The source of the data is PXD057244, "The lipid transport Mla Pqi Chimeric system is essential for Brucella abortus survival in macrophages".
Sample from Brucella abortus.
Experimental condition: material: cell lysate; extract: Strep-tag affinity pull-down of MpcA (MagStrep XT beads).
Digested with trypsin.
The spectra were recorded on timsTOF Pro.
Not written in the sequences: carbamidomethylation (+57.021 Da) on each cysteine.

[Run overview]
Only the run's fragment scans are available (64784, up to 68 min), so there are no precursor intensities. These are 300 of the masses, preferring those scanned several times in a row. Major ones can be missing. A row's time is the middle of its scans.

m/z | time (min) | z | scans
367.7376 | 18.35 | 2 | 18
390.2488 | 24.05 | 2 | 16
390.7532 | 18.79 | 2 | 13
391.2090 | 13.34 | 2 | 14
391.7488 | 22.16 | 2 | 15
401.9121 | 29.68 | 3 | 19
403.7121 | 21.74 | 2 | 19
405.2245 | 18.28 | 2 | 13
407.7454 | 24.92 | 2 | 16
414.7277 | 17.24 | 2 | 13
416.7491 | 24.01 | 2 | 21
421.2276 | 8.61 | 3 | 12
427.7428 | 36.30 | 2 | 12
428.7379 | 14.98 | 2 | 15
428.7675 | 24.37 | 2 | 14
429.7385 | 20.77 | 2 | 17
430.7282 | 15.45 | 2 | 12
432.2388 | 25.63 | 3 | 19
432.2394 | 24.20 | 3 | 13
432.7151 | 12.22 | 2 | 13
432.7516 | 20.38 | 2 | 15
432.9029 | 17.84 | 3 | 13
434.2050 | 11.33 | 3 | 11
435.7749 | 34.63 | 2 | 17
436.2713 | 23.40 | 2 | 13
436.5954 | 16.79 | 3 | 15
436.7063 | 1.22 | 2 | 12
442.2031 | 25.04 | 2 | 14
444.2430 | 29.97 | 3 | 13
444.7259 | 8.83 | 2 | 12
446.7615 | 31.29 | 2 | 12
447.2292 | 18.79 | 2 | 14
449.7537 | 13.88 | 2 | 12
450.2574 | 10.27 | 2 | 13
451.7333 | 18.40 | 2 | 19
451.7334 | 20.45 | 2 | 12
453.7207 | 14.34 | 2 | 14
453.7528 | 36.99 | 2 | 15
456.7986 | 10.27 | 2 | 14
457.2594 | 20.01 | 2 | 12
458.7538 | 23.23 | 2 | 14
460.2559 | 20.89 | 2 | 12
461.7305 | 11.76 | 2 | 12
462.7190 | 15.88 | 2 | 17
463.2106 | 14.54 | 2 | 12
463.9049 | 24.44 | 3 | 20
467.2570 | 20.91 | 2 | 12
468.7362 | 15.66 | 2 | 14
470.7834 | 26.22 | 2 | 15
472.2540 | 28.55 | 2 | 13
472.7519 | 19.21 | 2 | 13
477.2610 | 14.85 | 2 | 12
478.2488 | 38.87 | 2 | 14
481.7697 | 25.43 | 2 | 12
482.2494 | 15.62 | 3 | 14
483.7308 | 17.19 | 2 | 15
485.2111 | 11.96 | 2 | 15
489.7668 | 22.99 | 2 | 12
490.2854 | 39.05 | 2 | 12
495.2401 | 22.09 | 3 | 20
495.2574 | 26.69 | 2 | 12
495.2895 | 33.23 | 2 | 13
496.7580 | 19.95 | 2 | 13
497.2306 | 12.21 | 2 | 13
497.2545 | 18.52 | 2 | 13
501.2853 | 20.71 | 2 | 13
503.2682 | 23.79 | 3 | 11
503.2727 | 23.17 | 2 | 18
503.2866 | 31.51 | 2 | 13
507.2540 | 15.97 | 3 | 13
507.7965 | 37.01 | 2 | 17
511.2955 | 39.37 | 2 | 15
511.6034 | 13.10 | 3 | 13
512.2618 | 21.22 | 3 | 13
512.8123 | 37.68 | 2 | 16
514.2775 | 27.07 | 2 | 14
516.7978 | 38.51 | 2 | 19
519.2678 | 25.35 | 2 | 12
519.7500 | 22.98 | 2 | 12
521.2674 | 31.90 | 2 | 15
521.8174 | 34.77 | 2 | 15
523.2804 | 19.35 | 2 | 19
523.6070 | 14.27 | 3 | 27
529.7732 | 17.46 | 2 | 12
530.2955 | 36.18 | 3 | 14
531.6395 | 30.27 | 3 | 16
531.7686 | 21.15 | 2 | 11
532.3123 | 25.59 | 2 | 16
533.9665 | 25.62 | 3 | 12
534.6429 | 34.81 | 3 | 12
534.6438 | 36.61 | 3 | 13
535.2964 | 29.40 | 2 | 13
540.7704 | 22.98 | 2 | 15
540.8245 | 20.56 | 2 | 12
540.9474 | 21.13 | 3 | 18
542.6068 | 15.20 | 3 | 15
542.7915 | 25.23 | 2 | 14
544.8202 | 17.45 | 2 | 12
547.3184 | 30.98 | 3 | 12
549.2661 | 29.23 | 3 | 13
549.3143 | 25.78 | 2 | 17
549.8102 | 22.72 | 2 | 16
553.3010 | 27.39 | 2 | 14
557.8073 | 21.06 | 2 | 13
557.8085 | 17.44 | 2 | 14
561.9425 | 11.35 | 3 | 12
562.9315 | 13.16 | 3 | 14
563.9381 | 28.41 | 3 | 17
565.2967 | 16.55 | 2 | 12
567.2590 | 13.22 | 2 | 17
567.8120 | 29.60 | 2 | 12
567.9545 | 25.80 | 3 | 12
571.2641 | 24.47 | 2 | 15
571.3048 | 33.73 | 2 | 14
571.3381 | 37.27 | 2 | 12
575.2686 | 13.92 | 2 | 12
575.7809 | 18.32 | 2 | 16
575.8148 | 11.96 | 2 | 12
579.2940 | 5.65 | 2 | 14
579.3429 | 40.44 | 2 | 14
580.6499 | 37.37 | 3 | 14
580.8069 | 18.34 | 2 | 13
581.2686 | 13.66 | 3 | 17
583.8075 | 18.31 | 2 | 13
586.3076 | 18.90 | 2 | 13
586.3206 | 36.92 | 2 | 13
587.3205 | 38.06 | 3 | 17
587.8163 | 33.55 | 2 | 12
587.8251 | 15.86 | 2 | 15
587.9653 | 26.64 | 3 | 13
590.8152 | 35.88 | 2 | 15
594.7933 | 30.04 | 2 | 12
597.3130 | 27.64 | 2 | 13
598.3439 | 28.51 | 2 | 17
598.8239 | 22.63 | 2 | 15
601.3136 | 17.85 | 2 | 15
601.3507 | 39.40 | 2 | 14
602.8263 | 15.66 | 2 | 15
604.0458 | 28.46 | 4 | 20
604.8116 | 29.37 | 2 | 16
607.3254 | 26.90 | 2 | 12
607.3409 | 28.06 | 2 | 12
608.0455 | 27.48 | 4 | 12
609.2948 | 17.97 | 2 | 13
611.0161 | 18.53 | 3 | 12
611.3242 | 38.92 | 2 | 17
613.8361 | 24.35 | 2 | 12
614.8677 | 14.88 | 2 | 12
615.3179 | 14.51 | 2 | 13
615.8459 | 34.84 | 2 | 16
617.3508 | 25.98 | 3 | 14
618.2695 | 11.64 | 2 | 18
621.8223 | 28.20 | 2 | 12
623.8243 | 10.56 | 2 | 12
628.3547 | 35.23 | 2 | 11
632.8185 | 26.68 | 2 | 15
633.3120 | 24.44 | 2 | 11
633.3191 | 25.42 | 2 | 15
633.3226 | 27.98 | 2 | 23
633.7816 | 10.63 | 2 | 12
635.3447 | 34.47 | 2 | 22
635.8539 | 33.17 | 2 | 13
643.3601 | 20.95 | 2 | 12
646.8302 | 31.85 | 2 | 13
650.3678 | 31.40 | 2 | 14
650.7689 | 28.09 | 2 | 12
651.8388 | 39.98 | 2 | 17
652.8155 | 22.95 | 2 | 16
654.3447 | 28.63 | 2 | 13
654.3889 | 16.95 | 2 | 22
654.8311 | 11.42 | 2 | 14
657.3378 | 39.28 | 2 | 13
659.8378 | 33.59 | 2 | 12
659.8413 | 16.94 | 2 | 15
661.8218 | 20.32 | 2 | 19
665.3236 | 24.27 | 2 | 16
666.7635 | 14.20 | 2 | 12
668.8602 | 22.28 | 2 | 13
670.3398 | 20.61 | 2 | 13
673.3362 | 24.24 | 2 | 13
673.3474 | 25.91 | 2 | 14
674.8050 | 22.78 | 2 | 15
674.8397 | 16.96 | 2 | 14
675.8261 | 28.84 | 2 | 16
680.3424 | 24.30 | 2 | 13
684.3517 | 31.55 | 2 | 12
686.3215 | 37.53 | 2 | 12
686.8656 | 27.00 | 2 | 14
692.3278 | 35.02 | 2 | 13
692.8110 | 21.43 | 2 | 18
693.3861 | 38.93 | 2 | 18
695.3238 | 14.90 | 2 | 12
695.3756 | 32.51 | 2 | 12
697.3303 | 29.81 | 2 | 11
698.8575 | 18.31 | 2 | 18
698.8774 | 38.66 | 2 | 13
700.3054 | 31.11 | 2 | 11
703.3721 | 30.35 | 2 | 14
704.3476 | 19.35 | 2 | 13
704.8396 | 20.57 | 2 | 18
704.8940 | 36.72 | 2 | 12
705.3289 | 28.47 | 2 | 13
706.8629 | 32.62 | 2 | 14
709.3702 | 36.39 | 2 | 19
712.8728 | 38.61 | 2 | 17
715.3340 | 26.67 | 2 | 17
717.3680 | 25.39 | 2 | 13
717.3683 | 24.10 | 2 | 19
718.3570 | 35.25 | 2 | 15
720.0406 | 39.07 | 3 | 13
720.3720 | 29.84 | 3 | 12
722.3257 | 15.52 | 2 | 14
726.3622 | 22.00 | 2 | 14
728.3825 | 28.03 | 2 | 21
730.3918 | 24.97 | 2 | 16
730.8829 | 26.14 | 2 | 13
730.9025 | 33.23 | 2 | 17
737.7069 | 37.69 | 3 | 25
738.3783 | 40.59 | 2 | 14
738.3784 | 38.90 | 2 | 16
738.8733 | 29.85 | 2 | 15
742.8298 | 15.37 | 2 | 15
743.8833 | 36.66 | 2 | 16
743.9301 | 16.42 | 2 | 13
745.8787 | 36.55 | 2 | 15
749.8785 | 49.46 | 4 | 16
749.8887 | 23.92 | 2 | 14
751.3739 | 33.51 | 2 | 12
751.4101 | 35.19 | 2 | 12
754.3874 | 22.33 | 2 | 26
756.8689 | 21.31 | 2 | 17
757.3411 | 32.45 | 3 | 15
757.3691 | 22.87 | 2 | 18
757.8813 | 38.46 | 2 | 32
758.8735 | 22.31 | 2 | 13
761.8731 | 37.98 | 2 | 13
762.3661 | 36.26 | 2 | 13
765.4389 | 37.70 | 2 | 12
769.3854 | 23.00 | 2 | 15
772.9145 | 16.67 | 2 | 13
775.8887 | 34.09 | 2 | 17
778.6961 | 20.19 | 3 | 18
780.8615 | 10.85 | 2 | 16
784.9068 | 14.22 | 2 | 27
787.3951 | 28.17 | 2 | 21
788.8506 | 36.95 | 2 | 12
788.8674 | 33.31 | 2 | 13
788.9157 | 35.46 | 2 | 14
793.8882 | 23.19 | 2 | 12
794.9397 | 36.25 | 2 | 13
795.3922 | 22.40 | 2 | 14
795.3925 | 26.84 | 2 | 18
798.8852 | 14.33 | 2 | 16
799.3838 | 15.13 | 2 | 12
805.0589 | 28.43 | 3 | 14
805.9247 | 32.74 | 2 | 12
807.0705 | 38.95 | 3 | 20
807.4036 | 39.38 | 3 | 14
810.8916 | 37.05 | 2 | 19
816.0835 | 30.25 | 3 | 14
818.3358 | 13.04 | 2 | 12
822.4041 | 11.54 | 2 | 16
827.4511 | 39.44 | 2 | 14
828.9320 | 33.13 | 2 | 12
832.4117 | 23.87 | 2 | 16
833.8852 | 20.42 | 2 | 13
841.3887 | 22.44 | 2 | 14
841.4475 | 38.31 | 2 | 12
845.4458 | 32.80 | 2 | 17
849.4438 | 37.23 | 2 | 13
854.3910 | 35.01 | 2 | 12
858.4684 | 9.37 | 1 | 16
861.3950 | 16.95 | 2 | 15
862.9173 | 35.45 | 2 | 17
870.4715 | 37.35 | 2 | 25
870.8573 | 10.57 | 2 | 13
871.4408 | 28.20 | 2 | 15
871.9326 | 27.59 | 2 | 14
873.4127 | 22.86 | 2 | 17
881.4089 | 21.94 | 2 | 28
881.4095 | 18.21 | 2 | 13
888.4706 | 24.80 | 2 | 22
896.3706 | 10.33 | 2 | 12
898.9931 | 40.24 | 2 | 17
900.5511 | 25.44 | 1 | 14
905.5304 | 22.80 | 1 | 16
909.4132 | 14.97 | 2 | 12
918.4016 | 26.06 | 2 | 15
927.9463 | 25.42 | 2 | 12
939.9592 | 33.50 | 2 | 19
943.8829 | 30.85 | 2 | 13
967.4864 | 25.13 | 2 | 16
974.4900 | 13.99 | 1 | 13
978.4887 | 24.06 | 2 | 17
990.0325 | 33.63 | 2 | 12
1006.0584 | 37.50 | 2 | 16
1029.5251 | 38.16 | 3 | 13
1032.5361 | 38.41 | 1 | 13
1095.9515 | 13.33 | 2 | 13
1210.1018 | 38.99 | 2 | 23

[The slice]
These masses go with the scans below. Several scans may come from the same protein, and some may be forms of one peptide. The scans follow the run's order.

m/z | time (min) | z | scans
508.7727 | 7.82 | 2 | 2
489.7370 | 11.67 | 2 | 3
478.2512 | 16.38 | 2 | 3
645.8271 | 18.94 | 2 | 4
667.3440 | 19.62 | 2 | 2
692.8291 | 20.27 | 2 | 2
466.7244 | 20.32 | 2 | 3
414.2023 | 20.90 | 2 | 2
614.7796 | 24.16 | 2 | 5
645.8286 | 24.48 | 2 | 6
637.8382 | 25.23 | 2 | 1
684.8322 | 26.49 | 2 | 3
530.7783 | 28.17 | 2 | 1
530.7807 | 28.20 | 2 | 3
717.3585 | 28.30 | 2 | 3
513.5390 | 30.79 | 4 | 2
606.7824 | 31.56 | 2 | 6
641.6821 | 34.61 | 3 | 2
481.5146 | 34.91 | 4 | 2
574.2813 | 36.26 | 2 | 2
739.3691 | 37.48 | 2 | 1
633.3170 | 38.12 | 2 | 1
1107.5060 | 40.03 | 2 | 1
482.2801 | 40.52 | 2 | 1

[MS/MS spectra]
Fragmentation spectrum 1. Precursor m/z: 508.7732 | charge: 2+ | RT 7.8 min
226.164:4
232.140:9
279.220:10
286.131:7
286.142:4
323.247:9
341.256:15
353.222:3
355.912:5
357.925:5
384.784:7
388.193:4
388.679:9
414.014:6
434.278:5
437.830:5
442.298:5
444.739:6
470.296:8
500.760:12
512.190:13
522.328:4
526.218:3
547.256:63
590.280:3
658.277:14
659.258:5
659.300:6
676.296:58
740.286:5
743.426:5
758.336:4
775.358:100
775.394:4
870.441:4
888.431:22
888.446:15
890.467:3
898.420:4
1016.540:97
Assigned peaks: 232.140 y(2); 547.256 y(5); 676.296 y(6); 775.358 y(7); 888.446 y(8); 341.256 b(3); 470.296 b(4); 658.277 y(6)-H2O; 659.258 y(6)-NH3; 758.336 y(7)-NH3; 870.441 y(8)-H2O; 323.247 b(3)-H2O; 1016.540 precursor; 286.142 int VEG
Peptide call: KLVEGEEGR
Certainty: 0.99

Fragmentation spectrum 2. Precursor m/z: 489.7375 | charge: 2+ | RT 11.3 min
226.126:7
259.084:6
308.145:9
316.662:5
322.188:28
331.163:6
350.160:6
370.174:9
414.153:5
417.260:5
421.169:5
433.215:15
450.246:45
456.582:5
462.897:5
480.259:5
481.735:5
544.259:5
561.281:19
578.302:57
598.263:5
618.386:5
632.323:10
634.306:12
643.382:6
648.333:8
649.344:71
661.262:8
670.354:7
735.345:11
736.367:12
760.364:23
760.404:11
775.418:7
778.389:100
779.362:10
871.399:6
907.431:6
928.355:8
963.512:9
Assigned peaks: 322.188 y(2); 450.246 y(3); 578.302 y(4); 649.344 y(5); 778.389 y(6); 907.431 y(7); 433.215 y(3)-NH3; 561.281 y(4)-NH3; 632.323 y(5)-NH3; 316.662 y(5)-NH3++
Peptide call: AEEAQQFR
Certainty: 0.99
From: Uncharacterized protein (BruAb1_1836, Q57B34)

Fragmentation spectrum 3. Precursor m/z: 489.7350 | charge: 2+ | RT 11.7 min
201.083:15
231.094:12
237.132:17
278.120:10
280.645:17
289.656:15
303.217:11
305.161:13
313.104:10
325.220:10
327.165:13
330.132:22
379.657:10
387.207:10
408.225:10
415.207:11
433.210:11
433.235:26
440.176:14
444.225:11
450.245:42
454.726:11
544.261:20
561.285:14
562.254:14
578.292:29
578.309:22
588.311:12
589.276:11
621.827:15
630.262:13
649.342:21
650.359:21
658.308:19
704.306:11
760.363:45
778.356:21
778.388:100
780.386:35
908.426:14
The same precursor as scan 2 and at about the same time. Shared peaks include scan 2's y(3), y(4), y(5) and y(6).
Assigned peaks: 450.245 y(3); 578.309 y(4); 289.656 y(4)++; 649.342 y(5); 778.388 y(6); 201.083 b(2); 330.132 b(3); 305.161 y(2)-NH3; 561.285 y(4)-NH3; 760.363 y(6)-H2O
Peptide call: AEEAQQFR
Certainty: 0.95
From: Uncharacterized protein (BruAb1_1836, Q57B34)

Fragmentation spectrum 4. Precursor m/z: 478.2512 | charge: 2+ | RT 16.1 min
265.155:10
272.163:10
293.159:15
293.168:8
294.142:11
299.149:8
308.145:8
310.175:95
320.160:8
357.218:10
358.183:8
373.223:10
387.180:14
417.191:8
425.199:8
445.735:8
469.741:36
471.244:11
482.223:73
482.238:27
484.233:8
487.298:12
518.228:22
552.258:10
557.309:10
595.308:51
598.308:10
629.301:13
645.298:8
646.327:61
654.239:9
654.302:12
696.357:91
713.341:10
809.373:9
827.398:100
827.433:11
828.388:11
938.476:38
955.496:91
Assigned peaks: 310.175 y(2); 425.199 y(3); 482.223 y(4); 595.308 y(5); 696.357 y(6); 827.398 y(7); 646.327 b(6); 809.373 b(7); 629.301 b(6)-NH3; 469.741 precursor-NH3++
Peptide call: KMTLGDYK
Certainty: 0.99
From: Thiol:disulfide interchange protein, hypothetical (BruAb1_1956, Q57AS4)

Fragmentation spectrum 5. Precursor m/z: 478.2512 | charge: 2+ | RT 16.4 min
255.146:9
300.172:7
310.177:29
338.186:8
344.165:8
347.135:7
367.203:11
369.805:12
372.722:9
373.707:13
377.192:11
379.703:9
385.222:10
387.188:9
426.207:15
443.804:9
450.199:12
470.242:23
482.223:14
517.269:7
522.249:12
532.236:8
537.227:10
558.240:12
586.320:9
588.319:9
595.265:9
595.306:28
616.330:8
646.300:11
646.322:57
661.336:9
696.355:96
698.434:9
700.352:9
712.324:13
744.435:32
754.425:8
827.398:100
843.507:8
The same precursor as scan 4 and at about the same time. The peaks in common include scan 4's b(6), y(2), y(4), y(5), y(6) and y(7).
Assigned peaks: 310.177 y(2); 482.223 y(4); 595.306 y(5); 696.355 y(6); 827.398 y(7); 646.322 b(6); 344.165 b(3)-NH3; 387.188 int TLGD
Peptide call: KMTLGDYK
Certainty: 0.99
From: Thiol:disulfide interchange protein, hypothetical (BruAb1_1956, Q57AS4)

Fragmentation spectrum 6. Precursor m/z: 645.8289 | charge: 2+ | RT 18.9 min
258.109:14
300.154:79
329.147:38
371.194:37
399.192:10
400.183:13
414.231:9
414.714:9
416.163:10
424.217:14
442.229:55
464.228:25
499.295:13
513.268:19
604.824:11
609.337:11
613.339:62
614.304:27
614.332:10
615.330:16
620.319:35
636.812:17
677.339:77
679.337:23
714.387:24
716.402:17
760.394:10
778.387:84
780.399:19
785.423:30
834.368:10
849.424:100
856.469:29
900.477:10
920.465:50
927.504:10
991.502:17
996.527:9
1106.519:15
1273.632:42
Assigned peaks: 464.228 y(4); 620.319 y(6); 677.339 y(7); 778.387 y(8); 849.424 y(9); 920.465 y(10); 991.502 y(11); 1106.519 y(12); 300.154 b(3); 371.194 b(4); 442.229 b(5); 513.268 b(6); 614.304 b(7); 499.295 y(5)-CH4SO; 613.339 y(7)-CH4SO; 714.387 y(8)-CH4SO; 785.423 y(9)-CH4SO; 927.504 y(11)-CH4SO; 424.217 b(5)-H2O; 414.231 a(5); 636.812 precursor-H2O++; 258.109 int DAA; 329.147 int DAAA
Peptide call: ALDAAATGGVAAM(ox)R
Certainty: 0.99
From: Thiol:disulfide interchange protein, hypothetical (BruAb1_1956, Q57AS4)

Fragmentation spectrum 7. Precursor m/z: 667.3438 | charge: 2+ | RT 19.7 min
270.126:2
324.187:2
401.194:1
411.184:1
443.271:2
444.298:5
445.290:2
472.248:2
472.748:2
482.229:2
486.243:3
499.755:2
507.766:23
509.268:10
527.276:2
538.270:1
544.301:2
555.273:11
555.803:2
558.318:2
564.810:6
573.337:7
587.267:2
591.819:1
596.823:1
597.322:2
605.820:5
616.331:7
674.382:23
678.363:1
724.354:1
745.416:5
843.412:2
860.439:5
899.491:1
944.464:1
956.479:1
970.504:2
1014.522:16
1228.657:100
Assigned peaks: nothing assigned
Peptide call: no confident match

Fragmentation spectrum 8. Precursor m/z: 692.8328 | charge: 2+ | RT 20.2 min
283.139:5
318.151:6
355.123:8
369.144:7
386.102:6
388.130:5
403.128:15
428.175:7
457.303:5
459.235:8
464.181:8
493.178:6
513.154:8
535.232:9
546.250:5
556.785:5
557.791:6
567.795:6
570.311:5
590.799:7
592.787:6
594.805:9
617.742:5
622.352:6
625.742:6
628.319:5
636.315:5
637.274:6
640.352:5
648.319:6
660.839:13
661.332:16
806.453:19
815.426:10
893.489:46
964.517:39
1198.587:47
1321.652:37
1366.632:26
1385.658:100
Assigned peaks: 806.453 y(6); 893.489 y(7); 964.517 y(8); 1198.587 y(10); 590.799 y(10)-H2O++; 403.128 b(4)-H2O; 428.175 b(5)-CH4SO
Peptide call: DASM(ox)ASFNELKR
Certainty: 0.90
From: Thiol:disulfide interchange protein, hypothetical (BruAb1_1956, Q57AS4)

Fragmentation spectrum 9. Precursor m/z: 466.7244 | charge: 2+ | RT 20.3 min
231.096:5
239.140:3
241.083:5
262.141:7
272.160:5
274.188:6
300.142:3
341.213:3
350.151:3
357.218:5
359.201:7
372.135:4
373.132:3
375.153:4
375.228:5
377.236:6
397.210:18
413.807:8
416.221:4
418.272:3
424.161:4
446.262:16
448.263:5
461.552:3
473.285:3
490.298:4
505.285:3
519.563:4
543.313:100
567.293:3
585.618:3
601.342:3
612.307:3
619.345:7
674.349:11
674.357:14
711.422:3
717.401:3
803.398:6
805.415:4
Assigned peaks: 262.141 y(2); 375.228 y(3); 446.262 y(4); 543.313 y(5); 272.160 y(5)++; 674.357 y(6); 803.398 y(7); 357.218 y(3)-H2O; 241.083 b(2)-H2O; 231.096 a(2); 397.210 int PALD
Peptide call: EEMPALDK
Certainty: 0.99
From: Thiol:disulfide interchange protein, hypothetical (BruAb1_1956, Q57AS4)

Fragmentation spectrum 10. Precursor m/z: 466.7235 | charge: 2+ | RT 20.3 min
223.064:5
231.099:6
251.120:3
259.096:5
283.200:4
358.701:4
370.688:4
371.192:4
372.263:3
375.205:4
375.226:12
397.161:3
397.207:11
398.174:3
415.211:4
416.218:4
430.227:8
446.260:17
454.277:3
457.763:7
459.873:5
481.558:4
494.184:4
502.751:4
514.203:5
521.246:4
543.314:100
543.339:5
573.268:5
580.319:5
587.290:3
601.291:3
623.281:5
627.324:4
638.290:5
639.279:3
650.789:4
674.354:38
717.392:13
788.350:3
The same precursor as scan 9 and at about the same time. Recurring here: that scan's y(3), y(4), y(5) and y(6).
Assigned peaks: 375.226 y(3); 446.260 y(4); 543.314 y(5); 674.354 y(6); 259.096 b(2); 231.099 a(2); 397.207 int PALD
Peptide call: EEMPALDK
Certainty: 0.99
From: Thiol:disulfide interchange protein, hypothetical (BruAb1_1956, Q57AS4)

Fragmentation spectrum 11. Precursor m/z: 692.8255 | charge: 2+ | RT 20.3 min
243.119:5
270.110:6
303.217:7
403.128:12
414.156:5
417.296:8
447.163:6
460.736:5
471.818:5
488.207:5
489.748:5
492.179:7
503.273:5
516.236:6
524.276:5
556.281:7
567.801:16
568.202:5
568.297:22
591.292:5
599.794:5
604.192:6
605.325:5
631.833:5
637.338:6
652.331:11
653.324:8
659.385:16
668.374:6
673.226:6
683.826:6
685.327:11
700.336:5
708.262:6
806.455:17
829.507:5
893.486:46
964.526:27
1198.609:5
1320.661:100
Same precursor as scan 8 and at about the same time. Shared peaks include that scan's y(6), y(7), y(8) and y(10).
Assigned peaks: 303.217 y(2); 659.385 y(5); 806.455 y(6); 893.486 y(7); 964.526 y(8); 556.281 y(9)++; 1198.609 y(10); 599.794 y(10)++; 492.179 b(5); 567.801 y(10)-CH4SO++; 591.292 y(10)-NH3++; 403.128 b(4)-H2O; 708.262 b(7)-H2O; 683.826 precursor-H2O++
Peptide call: DASM(ox)ASFNELKR
Certainty: 0.90
From: Thiol:disulfide interchange protein, hypothetical (BruAb1_1956, Q57AS4)

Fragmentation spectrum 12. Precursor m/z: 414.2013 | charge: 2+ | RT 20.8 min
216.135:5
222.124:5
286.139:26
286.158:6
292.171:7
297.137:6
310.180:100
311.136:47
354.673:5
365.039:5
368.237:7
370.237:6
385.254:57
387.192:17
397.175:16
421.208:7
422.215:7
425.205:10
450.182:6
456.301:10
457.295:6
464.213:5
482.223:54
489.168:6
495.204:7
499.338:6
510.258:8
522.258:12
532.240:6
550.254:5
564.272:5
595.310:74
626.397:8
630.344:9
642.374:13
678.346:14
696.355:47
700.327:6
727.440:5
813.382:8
Compared with scan 4, this peptide measures about 128.10 Da lighter. The peaks in common include that scan's y(2), y(3), y(4), y(5) and y(6).
Assigned peaks: 310.180 y(2); 425.205 y(3); 482.223 y(4); 595.310 y(5); 696.355 y(6); 464.213 y(4)-H2O; 678.346 y(6)-H2O; 286.139 int LGD
Peptide call: MTLGDYK
Certainty: 0.99
From: Thiol:disulfide interchange protein, hypothetical (BruAb1_1956, Q57AS4)

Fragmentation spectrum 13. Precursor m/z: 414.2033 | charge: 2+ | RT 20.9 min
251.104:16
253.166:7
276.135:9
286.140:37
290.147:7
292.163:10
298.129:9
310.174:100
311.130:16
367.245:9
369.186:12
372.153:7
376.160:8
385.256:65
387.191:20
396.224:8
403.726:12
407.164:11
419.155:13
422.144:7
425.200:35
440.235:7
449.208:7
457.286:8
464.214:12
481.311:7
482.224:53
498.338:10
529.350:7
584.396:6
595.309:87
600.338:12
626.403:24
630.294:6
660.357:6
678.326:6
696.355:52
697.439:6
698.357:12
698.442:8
The same precursor as scan 12 and at about the same time. Shared peaks include that scan's y(2), y(3), y(4), y(5) and y(6).
Assigned peaks: 310.174 y(2); 425.200 y(3); 482.224 y(4); 595.309 y(5); 696.355 y(6); 292.163 y(2)-H2O; 464.214 y(4)-H2O; 286.140 int LGD
Peptide call: MTLGDYK
Certainty: 0.99
From: Thiol:disulfide interchange protein, hypothetical (BruAb1_1956, Q57AS4)

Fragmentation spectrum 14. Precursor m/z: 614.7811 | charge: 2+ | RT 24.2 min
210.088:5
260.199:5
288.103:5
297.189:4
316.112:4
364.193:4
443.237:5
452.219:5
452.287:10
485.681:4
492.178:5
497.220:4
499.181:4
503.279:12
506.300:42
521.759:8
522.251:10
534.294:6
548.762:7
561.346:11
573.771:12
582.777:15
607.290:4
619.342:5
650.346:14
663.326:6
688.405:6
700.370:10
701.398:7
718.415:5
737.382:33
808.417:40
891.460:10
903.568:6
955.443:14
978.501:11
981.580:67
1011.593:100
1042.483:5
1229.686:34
Compared with scan 8, this peptide measures about 156.10 Da lighter. Moved by the same mass: that scan's y(6) to 650.346 (y(5) here), y(7) to 737.382 (y(6) here), y(8) to 808.417 (y(7) here), y(10) to 1042.483 (y(9) here).
Assigned peaks: 260.199 y(2); 503.279 y(4); 650.346 y(5); 737.382 y(6); 808.417 y(7); 955.443 y(8); 1042.483 y(9); 492.178 b(5); 891.460 y(8)-CH4SO; 582.777 precursor-CH4SO++
Peptide call: DASM(ox)ASFNELK
Certainty: 0.99
From: Thiol:disulfide interchange protein, hypothetical (BruAb1_1956, Q57AS4)

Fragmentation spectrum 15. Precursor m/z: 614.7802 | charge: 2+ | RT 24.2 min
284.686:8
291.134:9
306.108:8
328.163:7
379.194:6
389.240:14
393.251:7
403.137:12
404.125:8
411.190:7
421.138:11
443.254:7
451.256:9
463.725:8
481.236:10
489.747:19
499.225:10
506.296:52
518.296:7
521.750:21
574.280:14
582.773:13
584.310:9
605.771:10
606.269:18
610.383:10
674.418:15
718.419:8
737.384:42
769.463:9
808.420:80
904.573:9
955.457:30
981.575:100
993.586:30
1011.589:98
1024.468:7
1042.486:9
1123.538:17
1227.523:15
The same precursor as scan 14 and at about the same time. The peaks in common include scan 14's y(6), y(7), y(8) and y(9).
Assigned peaks: 389.240 y(3); 737.384 y(6); 808.420 y(7); 955.457 y(8); 1042.486 y(9); 521.750 y(9)++; 421.138 b(4); 489.747 y(9)-CH4SO++; 605.771 precursor-H2O++; 606.269 precursor-NH3++
Peptide call: DASM(ox)ASFNELK
Certainty: 0.99
From: Thiol:disulfide interchange protein, hypothetical (BruAb1_1956, Q57AS4)

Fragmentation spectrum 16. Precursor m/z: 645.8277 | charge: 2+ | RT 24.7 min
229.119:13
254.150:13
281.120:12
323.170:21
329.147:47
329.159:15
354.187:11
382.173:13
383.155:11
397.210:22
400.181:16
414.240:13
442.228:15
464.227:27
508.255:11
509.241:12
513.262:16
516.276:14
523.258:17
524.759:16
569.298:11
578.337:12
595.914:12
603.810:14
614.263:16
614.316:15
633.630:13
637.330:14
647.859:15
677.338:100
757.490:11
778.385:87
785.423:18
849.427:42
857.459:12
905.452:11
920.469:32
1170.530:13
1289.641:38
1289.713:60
Same precursor as scan 6, but 6 min later. Shared peaks include that scan's b(5), b(6), b(7), y(4), y(7), y(8), y(9) and y(10).
Assigned peaks: 464.227 y(4); 677.338 y(7); 778.385 y(8); 849.427 y(9); 920.469 y(10); 442.228 b(5); 513.262 b(6); 614.316 b(7); 785.423 y(9)-CH4SO; 329.147 int DAAA
Peptide call: ALDAAATGGVAAM(ox)R
Certainty: 0.90
From: Thiol:disulfide interchange protein, hypothetical (BruAb1_1956, Q57AS4)

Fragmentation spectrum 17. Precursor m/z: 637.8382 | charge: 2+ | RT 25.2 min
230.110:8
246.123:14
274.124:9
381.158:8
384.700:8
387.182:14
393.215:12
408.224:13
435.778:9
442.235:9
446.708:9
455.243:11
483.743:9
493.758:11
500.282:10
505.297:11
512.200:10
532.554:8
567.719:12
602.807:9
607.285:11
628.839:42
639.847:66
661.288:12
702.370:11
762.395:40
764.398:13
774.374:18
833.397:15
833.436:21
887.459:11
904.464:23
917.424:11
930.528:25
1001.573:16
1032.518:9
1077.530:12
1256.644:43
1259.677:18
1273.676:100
Against scan 16, the neutral mass is about 15.98 Da lighter. Recurring here: scan 16's b(5). Moved by the same mass: scan 16's y(8) to 762.395, y(9) to 833.436.
Assigned peaks: 762.395 y(8); 833.436 y(9); 904.464 y(10); 442.235 b(5)
Peptide call: ALDAAATGGVAAMR
Certainty: 0.60
From: Thiol:disulfide interchange protein, hypothetical (BruAb1_1956, Q57AS4), if the peptide is right

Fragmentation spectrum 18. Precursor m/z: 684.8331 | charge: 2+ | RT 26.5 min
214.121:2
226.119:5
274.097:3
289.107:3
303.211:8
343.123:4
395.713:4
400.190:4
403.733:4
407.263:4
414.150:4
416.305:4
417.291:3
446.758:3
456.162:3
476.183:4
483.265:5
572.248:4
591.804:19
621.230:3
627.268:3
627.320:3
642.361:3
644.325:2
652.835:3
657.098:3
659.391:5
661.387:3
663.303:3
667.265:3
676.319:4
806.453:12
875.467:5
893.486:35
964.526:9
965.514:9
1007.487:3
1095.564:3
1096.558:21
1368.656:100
Compared with scan 11, the neutral mass is about 15.98 Da lighter. Recurring here: that scan's y(2), y(5), y(6), y(7) and y(8). Shifted by that mass, divided by the ion's charge: scan 11's b(5) to 476.183, y(10)++ to 591.804.
Assigned peaks: 303.211 y(2); 416.305 y(3); 659.391 y(5); 806.453 y(6); 403.733 y(6)++; 893.486 y(7); 964.526 y(8); 1095.564 y(9); 591.804 y(10)++; 627.320 y(11)++; 476.183 b(5); 642.361 y(5)-NH3; 875.467 y(7)-H2O; 676.319 precursor-NH3++; 1368.656 precursor
Peptide call: DASMASFNELKR
Certainty: 0.99
From: Thiol:disulfide interchange protein, hypothetical (BruAb1_1956, Q57AS4)

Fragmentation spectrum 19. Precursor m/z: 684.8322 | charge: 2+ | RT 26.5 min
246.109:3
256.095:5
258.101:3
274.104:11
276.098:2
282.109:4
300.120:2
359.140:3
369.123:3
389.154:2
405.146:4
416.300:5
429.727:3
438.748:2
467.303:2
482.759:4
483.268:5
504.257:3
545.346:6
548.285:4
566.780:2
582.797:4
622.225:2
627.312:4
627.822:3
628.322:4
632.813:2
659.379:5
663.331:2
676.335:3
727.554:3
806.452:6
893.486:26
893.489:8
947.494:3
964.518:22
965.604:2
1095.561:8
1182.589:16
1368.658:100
Same precursor as scan 18 and at about the same time. Recurring here: scan 18's y(3), y(5), y(6), y(7), y(8), y(9) and y(11)++.
Assigned peaks: 416.300 y(3); 545.346 y(4); 659.379 y(5); 806.452 y(6); 893.486 y(7); 964.518 y(8); 482.759 y(8)++; 1095.561 y(9); 548.285 y(9)++; 1182.589 y(10); 627.312 y(11)++; 274.104 b(3); 405.146 b(4); 947.494 y(8)-NH3; 582.797 y(10)-H2O++; 256.095 b(3)-H2O; 246.109 a(3); 1368.658 precursor
Peptide call: DASMASFNELKR
Certainty: 0.99
From: Thiol:disulfide interchange protein, hypothetical (BruAb1_1956, Q57AS4)

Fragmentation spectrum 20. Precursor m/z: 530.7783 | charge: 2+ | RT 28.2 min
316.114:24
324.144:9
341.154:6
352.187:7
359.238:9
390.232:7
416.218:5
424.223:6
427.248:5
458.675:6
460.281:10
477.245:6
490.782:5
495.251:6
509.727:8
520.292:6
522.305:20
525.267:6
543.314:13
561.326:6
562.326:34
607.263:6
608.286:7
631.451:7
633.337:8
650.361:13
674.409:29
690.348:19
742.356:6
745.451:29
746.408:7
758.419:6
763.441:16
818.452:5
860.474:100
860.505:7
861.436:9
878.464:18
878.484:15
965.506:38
Assigned peaks: 460.281 y(4); 561.326 y(5); 674.409 y(6); 745.451 y(7); 860.474 y(8); 316.114 b(3); 543.314 y(5)-H2O
Peptide call: AEDALTALEK
Certainty: 0.99
From: Uncharacterized protein (BruAb1_1836, Q57B34)

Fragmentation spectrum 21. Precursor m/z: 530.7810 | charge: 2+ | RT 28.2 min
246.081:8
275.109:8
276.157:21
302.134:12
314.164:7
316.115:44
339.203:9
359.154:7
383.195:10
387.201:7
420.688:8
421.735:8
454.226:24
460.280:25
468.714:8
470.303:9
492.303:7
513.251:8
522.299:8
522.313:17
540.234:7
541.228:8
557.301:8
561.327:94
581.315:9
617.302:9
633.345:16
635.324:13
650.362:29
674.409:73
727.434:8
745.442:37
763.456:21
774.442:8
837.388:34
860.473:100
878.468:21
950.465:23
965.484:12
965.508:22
Same precursor as scan 20 and at about the same time. The peaks in common include that scan's b(3), y(4), y(5), y(6), y(7) and y(8).
Assigned peaks: 276.157 y(2); 460.280 y(4); 561.327 y(5); 674.409 y(6); 745.442 y(7); 860.473 y(8); 316.115 b(3); 727.434 y(7)-H2O; 421.735 y(8)-H2O++
Peptide call: AEDALTALEK
Certainty: 0.99
From: Uncharacterized protein (BruAb1_1836, Q57B34)

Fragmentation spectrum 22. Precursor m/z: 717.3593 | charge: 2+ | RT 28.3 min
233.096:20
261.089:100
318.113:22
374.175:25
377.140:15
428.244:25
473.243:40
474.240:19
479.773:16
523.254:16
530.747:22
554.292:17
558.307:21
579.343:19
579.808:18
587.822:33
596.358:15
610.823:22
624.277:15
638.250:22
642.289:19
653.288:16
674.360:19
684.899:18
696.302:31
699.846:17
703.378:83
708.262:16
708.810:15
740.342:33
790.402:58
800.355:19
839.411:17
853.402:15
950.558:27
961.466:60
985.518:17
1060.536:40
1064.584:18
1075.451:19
Assigned peaks: 703.378 y(7); 790.402 y(8); 961.466 y(10); 1060.536 y(11); 261.089 b(2); 374.175 b(3); 473.243 b(4); 1075.451 b(11); 800.355 b(8)-H2O; 233.096 a(2)
Peptide call: MELVGNSSGAELAR
Certainty: 0.90
From: Uncharacterized protein (BruAb1_1836, Q57B34)

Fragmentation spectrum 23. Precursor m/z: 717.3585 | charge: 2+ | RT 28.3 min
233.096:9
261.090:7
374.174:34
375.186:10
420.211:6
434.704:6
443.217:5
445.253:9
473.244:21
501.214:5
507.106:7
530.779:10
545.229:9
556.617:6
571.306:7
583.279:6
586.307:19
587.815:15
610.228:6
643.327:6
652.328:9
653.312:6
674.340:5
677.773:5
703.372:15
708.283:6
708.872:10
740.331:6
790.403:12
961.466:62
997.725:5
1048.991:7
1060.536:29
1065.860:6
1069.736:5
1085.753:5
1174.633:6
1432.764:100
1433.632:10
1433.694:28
The same precursor as scan 22 and at about the same time. Shared peaks include scan 22's b(2), b(3), b(4), y(7), y(8), y(10) and y(11).
Assigned peaks: 703.372 y(7); 790.403 y(8); 961.466 y(10); 1060.536 y(11); 261.090 b(2); 374.174 b(3); 473.244 b(4); 643.327 y(13)-NH3++; 233.096 a(2); 1433.694 precursor
Peptide call: MELVGNSSGAELAR
Certainty: 0.90
From: Uncharacterized protein (BruAb1_1836, Q57B34)

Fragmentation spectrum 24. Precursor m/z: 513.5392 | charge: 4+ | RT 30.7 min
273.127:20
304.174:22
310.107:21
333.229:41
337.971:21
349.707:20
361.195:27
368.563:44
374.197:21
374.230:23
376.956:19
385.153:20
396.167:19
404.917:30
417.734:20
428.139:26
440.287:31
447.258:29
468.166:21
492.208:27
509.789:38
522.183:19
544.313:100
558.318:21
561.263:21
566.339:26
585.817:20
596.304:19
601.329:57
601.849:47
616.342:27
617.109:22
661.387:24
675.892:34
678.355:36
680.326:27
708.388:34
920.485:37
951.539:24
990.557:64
Assigned peaks: 447.258 y(4); 544.313 y(5); 601.329 y(6); 920.485 y(9); 585.817 y(11)++; 990.557 y(19)++; 509.789 b(10)++; 566.339 b(11)++; 601.849 b(12)++
Peptide call: AAEKPISLAHIAFTGPDGKK
Certainty: 0.90
From: Thiol:disulfide interchange protein, hypothetical (BruAb1_1956, Q57AS4)

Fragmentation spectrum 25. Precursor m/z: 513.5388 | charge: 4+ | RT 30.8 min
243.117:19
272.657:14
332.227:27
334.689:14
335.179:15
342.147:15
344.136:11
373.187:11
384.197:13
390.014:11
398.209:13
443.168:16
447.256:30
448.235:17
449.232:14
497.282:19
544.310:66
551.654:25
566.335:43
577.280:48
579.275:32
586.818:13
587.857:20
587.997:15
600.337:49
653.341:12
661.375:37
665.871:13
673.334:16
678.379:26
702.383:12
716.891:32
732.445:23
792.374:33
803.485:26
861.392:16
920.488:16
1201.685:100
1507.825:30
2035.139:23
Same precursor as scan 24 and at about the same time. Shared peaks include that scan's b(11)++, y(4), y(5) and y(9).
Assigned peaks: 332.227 y(3); 447.256 y(4); 544.310 y(5); 272.657 y(5)++; 702.383 y(7); 920.488 y(9); 566.335 b(11)++; 1507.825 b(15); 716.891 b(14)-H2O++
Peptide call: AAEKPISLAHIAFTGPDGKK
Certainty: 0.90
From: Thiol:disulfide interchange protein, hypothetical (BruAb1_1956, Q57AS4)

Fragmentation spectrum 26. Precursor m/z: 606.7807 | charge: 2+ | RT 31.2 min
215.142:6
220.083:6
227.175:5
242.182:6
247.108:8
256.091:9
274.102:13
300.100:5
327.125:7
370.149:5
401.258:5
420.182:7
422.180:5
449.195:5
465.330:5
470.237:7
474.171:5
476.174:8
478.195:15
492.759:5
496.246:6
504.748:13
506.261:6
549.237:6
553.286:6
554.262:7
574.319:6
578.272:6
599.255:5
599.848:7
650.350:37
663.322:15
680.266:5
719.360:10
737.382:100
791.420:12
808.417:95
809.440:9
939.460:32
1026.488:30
Relative to scan 15, this peptide measures about 16.00 Da lighter. The peaks in common include scan 15's y(6) and y(7). Moved by the same mass: that scan's y(8) to 939.460, y(9) to 1026.488.
Assigned peaks: 650.350 y(5); 737.382 y(6); 808.417 y(7); 939.460 y(8); 470.237 y(8)++; 1026.488 y(9); 274.102 b(3); 476.174 b(5); 504.748 y(9)-H2O++; 256.091 b(3)-H2O; 478.195 int SFNE
Peptide call: DASMASFNELK
Certainty: 0.99
From: Thiol:disulfide interchange protein, hypothetical (BruAb1_1956, Q57AS4)

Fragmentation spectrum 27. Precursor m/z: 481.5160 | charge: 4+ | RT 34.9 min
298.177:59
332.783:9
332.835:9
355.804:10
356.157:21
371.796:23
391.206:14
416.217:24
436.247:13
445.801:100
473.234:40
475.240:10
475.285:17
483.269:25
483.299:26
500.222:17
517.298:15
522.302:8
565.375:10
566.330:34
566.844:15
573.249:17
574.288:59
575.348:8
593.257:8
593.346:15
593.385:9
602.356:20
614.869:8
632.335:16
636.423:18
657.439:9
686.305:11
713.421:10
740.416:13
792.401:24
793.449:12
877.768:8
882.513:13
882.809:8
Relative to scan 25, this peptide measures about 128.09 Da lighter. The peaks in common include that scan's b(11)++. Moved by the same mass: that scan's y(5) to 416.217 (y(4) here), y(7) to 574.288 (y(6) here), y(9) to 792.401 (y(8) here).
Assigned peaks: 416.217 y(4); 473.234 y(5); 574.288 y(6); 792.401 y(8); 566.330 b(11)++; 793.449 b(8)-NH3; 593.346 b(12)-NH3++; 298.177 int PIS
Peptide call: AAEKPISLAHIAFTGPDGK
Certainty: 0.60
From: Thiol:disulfide interchange protein, hypothetical (BruAb1_1956, Q57AS4), if the peptide is right

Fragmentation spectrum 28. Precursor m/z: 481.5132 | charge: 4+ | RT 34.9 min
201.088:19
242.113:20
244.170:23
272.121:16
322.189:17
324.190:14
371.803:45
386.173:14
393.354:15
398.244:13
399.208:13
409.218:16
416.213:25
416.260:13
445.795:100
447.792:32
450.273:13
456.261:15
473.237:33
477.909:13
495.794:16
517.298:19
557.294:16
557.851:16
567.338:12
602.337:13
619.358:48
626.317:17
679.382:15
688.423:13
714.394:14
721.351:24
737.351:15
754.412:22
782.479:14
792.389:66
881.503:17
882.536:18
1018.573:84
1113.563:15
Compared with scan 24, this peptide measures about 128.10 Da lighter. Shifted by that mass: that scan's y(5) to 416.213 (y(4) here), y(6) to 473.237 (y(5) here), y(9) to 792.389 (y(8) here).
Assigned peaks: 416.213 y(4); 473.237 y(5); 721.351 y(7); 792.389 y(8); 1113.563 y(11); 557.294 y(11)++; 272.121 b(3); 881.503 b(9); 1018.573 b(10); 754.412 b(15)++; 679.382 b(7)-H2O; 322.189 int LAH; 409.218 int SLAH; 619.358 int PISLAH
Peptide call: AAEKPISLAHIAFTGPDGK
Certainty: 0.90
From: Thiol:disulfide interchange protein, hypothetical (BruAb1_1956, Q57AS4)

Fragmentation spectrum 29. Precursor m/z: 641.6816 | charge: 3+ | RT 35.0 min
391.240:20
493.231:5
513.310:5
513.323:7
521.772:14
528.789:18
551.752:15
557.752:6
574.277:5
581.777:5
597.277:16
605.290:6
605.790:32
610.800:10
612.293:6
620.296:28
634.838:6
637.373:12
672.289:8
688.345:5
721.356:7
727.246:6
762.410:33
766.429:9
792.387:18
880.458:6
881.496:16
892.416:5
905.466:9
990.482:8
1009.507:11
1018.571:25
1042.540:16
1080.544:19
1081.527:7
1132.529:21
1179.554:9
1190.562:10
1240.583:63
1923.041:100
Same neutral mass as scan 28, in a different charge state and at about the same time. The peaks in common include that scan's b(9), b(10), y(7) and y(8).
Assigned peaks: 574.277 y(6); 721.356 y(7); 792.387 y(8); 905.466 y(9); 1042.540 y(10); 521.772 y(10)++; 762.410 y(15)++; 881.496 b(9); 1018.571 b(10); 880.458 b(18)-NH3++; 1923.041 precursor
Peptide call: AAEKPISLAHIAFTGPDGK
Certainty: 0.90
From: Thiol:disulfide interchange protein, hypothetical (BruAb1_1956, Q57AS4)

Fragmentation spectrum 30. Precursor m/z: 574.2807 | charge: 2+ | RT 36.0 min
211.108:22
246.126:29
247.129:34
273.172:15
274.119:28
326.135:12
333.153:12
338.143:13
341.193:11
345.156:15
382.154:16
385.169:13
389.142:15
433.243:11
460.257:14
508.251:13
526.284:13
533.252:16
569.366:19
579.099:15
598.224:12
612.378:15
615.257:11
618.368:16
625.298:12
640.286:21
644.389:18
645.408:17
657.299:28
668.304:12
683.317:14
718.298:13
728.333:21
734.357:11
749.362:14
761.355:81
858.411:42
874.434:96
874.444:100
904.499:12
Assigned peaks: 460.257 y(4); 761.355 y(6); 874.444 y(7); 274.119 b(2); 246.126 a(2)
Peptide call: SWIDWQNAK
Certainty: 0.55
From: Uncharacterized protein (BruAb1_1836, Q57B34), if the peptide is right

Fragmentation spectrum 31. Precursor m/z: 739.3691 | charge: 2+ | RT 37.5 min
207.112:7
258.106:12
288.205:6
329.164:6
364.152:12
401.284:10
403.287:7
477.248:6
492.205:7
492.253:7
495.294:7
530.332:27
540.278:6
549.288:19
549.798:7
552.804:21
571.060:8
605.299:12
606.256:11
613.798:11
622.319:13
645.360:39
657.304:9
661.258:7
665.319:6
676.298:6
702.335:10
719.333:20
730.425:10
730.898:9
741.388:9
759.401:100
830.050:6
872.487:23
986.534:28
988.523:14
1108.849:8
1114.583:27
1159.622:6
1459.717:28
Assigned peaks: 288.205 y(2); 401.284 y(3); 530.332 y(4); 645.360 y(5); 759.401 y(6); 872.487 y(7); 986.534 y(8); 1114.583 y(9); 622.319 y(10)++; 364.152 b(3); 492.205 b(4); 606.256 b(5); 719.333 b(6); 741.388 y(6)-H2O; 549.288 y(9)-NH3++; 613.798 y(10)-NH3++; 207.112 a(2)
Peptide call: SFEQNLNDELLR
Certainty: 0.99
From: Uncharacterized protein (BruAb1_1836, Q57B34)

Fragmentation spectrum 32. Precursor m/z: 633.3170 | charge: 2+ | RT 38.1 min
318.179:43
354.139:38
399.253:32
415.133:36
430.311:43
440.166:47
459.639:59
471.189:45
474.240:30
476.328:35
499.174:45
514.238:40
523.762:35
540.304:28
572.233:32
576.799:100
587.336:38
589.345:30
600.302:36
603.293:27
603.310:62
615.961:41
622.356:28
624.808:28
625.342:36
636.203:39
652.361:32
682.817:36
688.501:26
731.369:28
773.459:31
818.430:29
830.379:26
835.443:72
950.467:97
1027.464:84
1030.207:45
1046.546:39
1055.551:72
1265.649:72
Assigned peaks: 474.240 y(4); 587.336 y(5); 835.443 y(7); 950.467 y(8); 818.430 y(7)-NH3; 1046.546 y(9)-NH3; 523.762 y(9)-NH3++; 624.808 precursor-NH3++
Peptide call: AMIDFTLNNAR
Certainty: 0.90
From: Uncharacterized protein (BruAb1_1836, Q57B34)

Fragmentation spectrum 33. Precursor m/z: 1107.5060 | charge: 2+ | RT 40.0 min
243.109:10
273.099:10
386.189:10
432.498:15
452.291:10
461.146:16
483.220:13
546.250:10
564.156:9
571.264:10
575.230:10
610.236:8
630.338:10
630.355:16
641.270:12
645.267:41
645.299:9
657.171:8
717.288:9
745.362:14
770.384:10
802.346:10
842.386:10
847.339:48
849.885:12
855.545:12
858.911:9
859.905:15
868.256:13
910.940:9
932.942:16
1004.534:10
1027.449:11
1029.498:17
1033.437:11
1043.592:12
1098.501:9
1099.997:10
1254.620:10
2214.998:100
Assigned peaks: 630.338 y(6); 745.362 y(7); 461.146 b(4); 645.267 b(6); 847.339 b(8); 932.942 y(18)-NH3++; 1098.501 precursor-H2O++
Peptide call: DGCQIAAMNGPAPWDSPDAIK
Certainty: 0.90
From: Thiol:disulfide interchange protein, hypothetical (BruAb1_1956, Q57AS4)

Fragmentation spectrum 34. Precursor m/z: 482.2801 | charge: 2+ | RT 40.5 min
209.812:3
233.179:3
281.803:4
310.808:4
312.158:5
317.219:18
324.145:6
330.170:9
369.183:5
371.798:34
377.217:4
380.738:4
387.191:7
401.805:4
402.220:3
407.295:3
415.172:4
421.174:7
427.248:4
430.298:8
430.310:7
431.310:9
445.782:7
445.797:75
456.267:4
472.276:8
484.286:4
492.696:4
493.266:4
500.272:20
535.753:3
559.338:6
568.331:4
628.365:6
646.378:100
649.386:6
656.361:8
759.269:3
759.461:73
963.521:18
Assigned peaks: 317.219 y(3); 430.298 y(4); 646.378 y(6); 759.461 y(7); 628.365 y(6)-H2O
Peptide call: GFLSEIGIK
Certainty: 0.99
From: Thiol:disulfide interchange protein, hypothetical (BruAb1_1956, Q57AS4)

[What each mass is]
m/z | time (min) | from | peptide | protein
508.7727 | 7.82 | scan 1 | KLVEGEEGR | -
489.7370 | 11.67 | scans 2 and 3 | AEEAQQFR | Uncharacterized protein (Q57B34)
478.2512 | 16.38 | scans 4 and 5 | KMTLGDYK | Thiol:disulfide interchange protein, hypothetical (Q57AS4)
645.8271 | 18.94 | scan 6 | ALDAAATGGVAAM(ox)R | Thiol:disulfide interchange protein, hypothetical (Q57AS4)
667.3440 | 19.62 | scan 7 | unlabelled | -
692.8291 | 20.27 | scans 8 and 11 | DASM(ox)ASFNELKR | Thiol:disulfide interchange protein, hypothetical (Q57AS4)
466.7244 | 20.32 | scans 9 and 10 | EEMPALDK | Thiol:disulfide interchange protein, hypothetical (Q57AS4)
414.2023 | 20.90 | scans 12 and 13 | MTLGDYK | Thiol:disulfide interchange protein, hypothetical (Q57AS4)
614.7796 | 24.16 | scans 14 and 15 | DASM(ox)ASFNELK | Thiol:disulfide interchange protein, hypothetical (Q57AS4)
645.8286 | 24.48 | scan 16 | ALDAAATGGVAAM(ox)R | Thiol:disulfide interchange protein, hypothetical (Q57AS4)
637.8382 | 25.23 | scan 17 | ALDAAATGGVAAMR (uncertain) | Thiol:disulfide interchange protein, hypothetical (Q57AS4), if the peptide is right
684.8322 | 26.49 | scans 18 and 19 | DASMASFNELKR | Thiol:disulfide interchange protein, hypothetical (Q57AS4)
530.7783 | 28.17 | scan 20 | AEDALTALEK | Uncharacterized protein (Q57B34)
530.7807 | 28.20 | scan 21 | AEDALTALEK | Uncharacterized protein (Q57B34)
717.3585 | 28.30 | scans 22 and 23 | MELVGNSSGAELAR | Uncharacterized protein (Q57B34)
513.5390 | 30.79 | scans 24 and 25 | AAEKPISLAHIAFTGPDGKK | Thiol:disulfide interchange protein, hypothetical (Q57AS4)
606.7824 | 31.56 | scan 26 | DASMASFNELK | Thiol:disulfide interchange protein, hypothetical (Q57AS4)
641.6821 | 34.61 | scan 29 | AAEKPISLAHIAFTGPDGK | Thiol:disulfide interchange protein, hypothetical (Q57AS4)
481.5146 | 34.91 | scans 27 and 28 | AAEKPISLAHIAFTGPDGK | Thiol:disulfide interchange protein, hypothetical (Q57AS4)
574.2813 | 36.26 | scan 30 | SWIDWQNAK (uncertain) | Uncharacterized protein (Q57B34), if the peptide is right
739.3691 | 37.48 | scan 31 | SFEQNLNDELLR | Uncharacterized protein (Q57B34)
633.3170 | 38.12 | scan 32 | AMIDFTLNNAR | Uncharacterized protein (Q57B34)
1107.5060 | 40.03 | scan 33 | DGCQIAAMNGPAPWDSPDAIK | Thiol:disulfide interchange protein, hypothetical (Q57AS4)
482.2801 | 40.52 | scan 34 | GFLSEIGIK | Thiol:disulfide interchange protein, hypothetical (Q57AS4)

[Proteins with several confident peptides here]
- Scans 2, 3, 20, 21, 22, 23, 31 and 32: 5 peptides of Uncharacterized protein (BruAb1_1836, Q57B34). These scans cover residues 40-53, 275-284, 311-318, 321-332 and 416-426 of its 479 residues. Scan 30 may belong here too.
- Scans 4, 5, 6, 8, 9, 10, 11, 12, 13, 14, 15, 16, 18, 19, 24, 25, 26, 28, 29, 33 and 34: 10 peptides of Thiol:disulfide interchange protein, hypothetical (BruAb1_1956, Q57AS4). These scans cover residues 76-116, 134-141, 168-176, 183-194 and 210-230 of its 238 residues. Scans 17 and 27 may belong here too.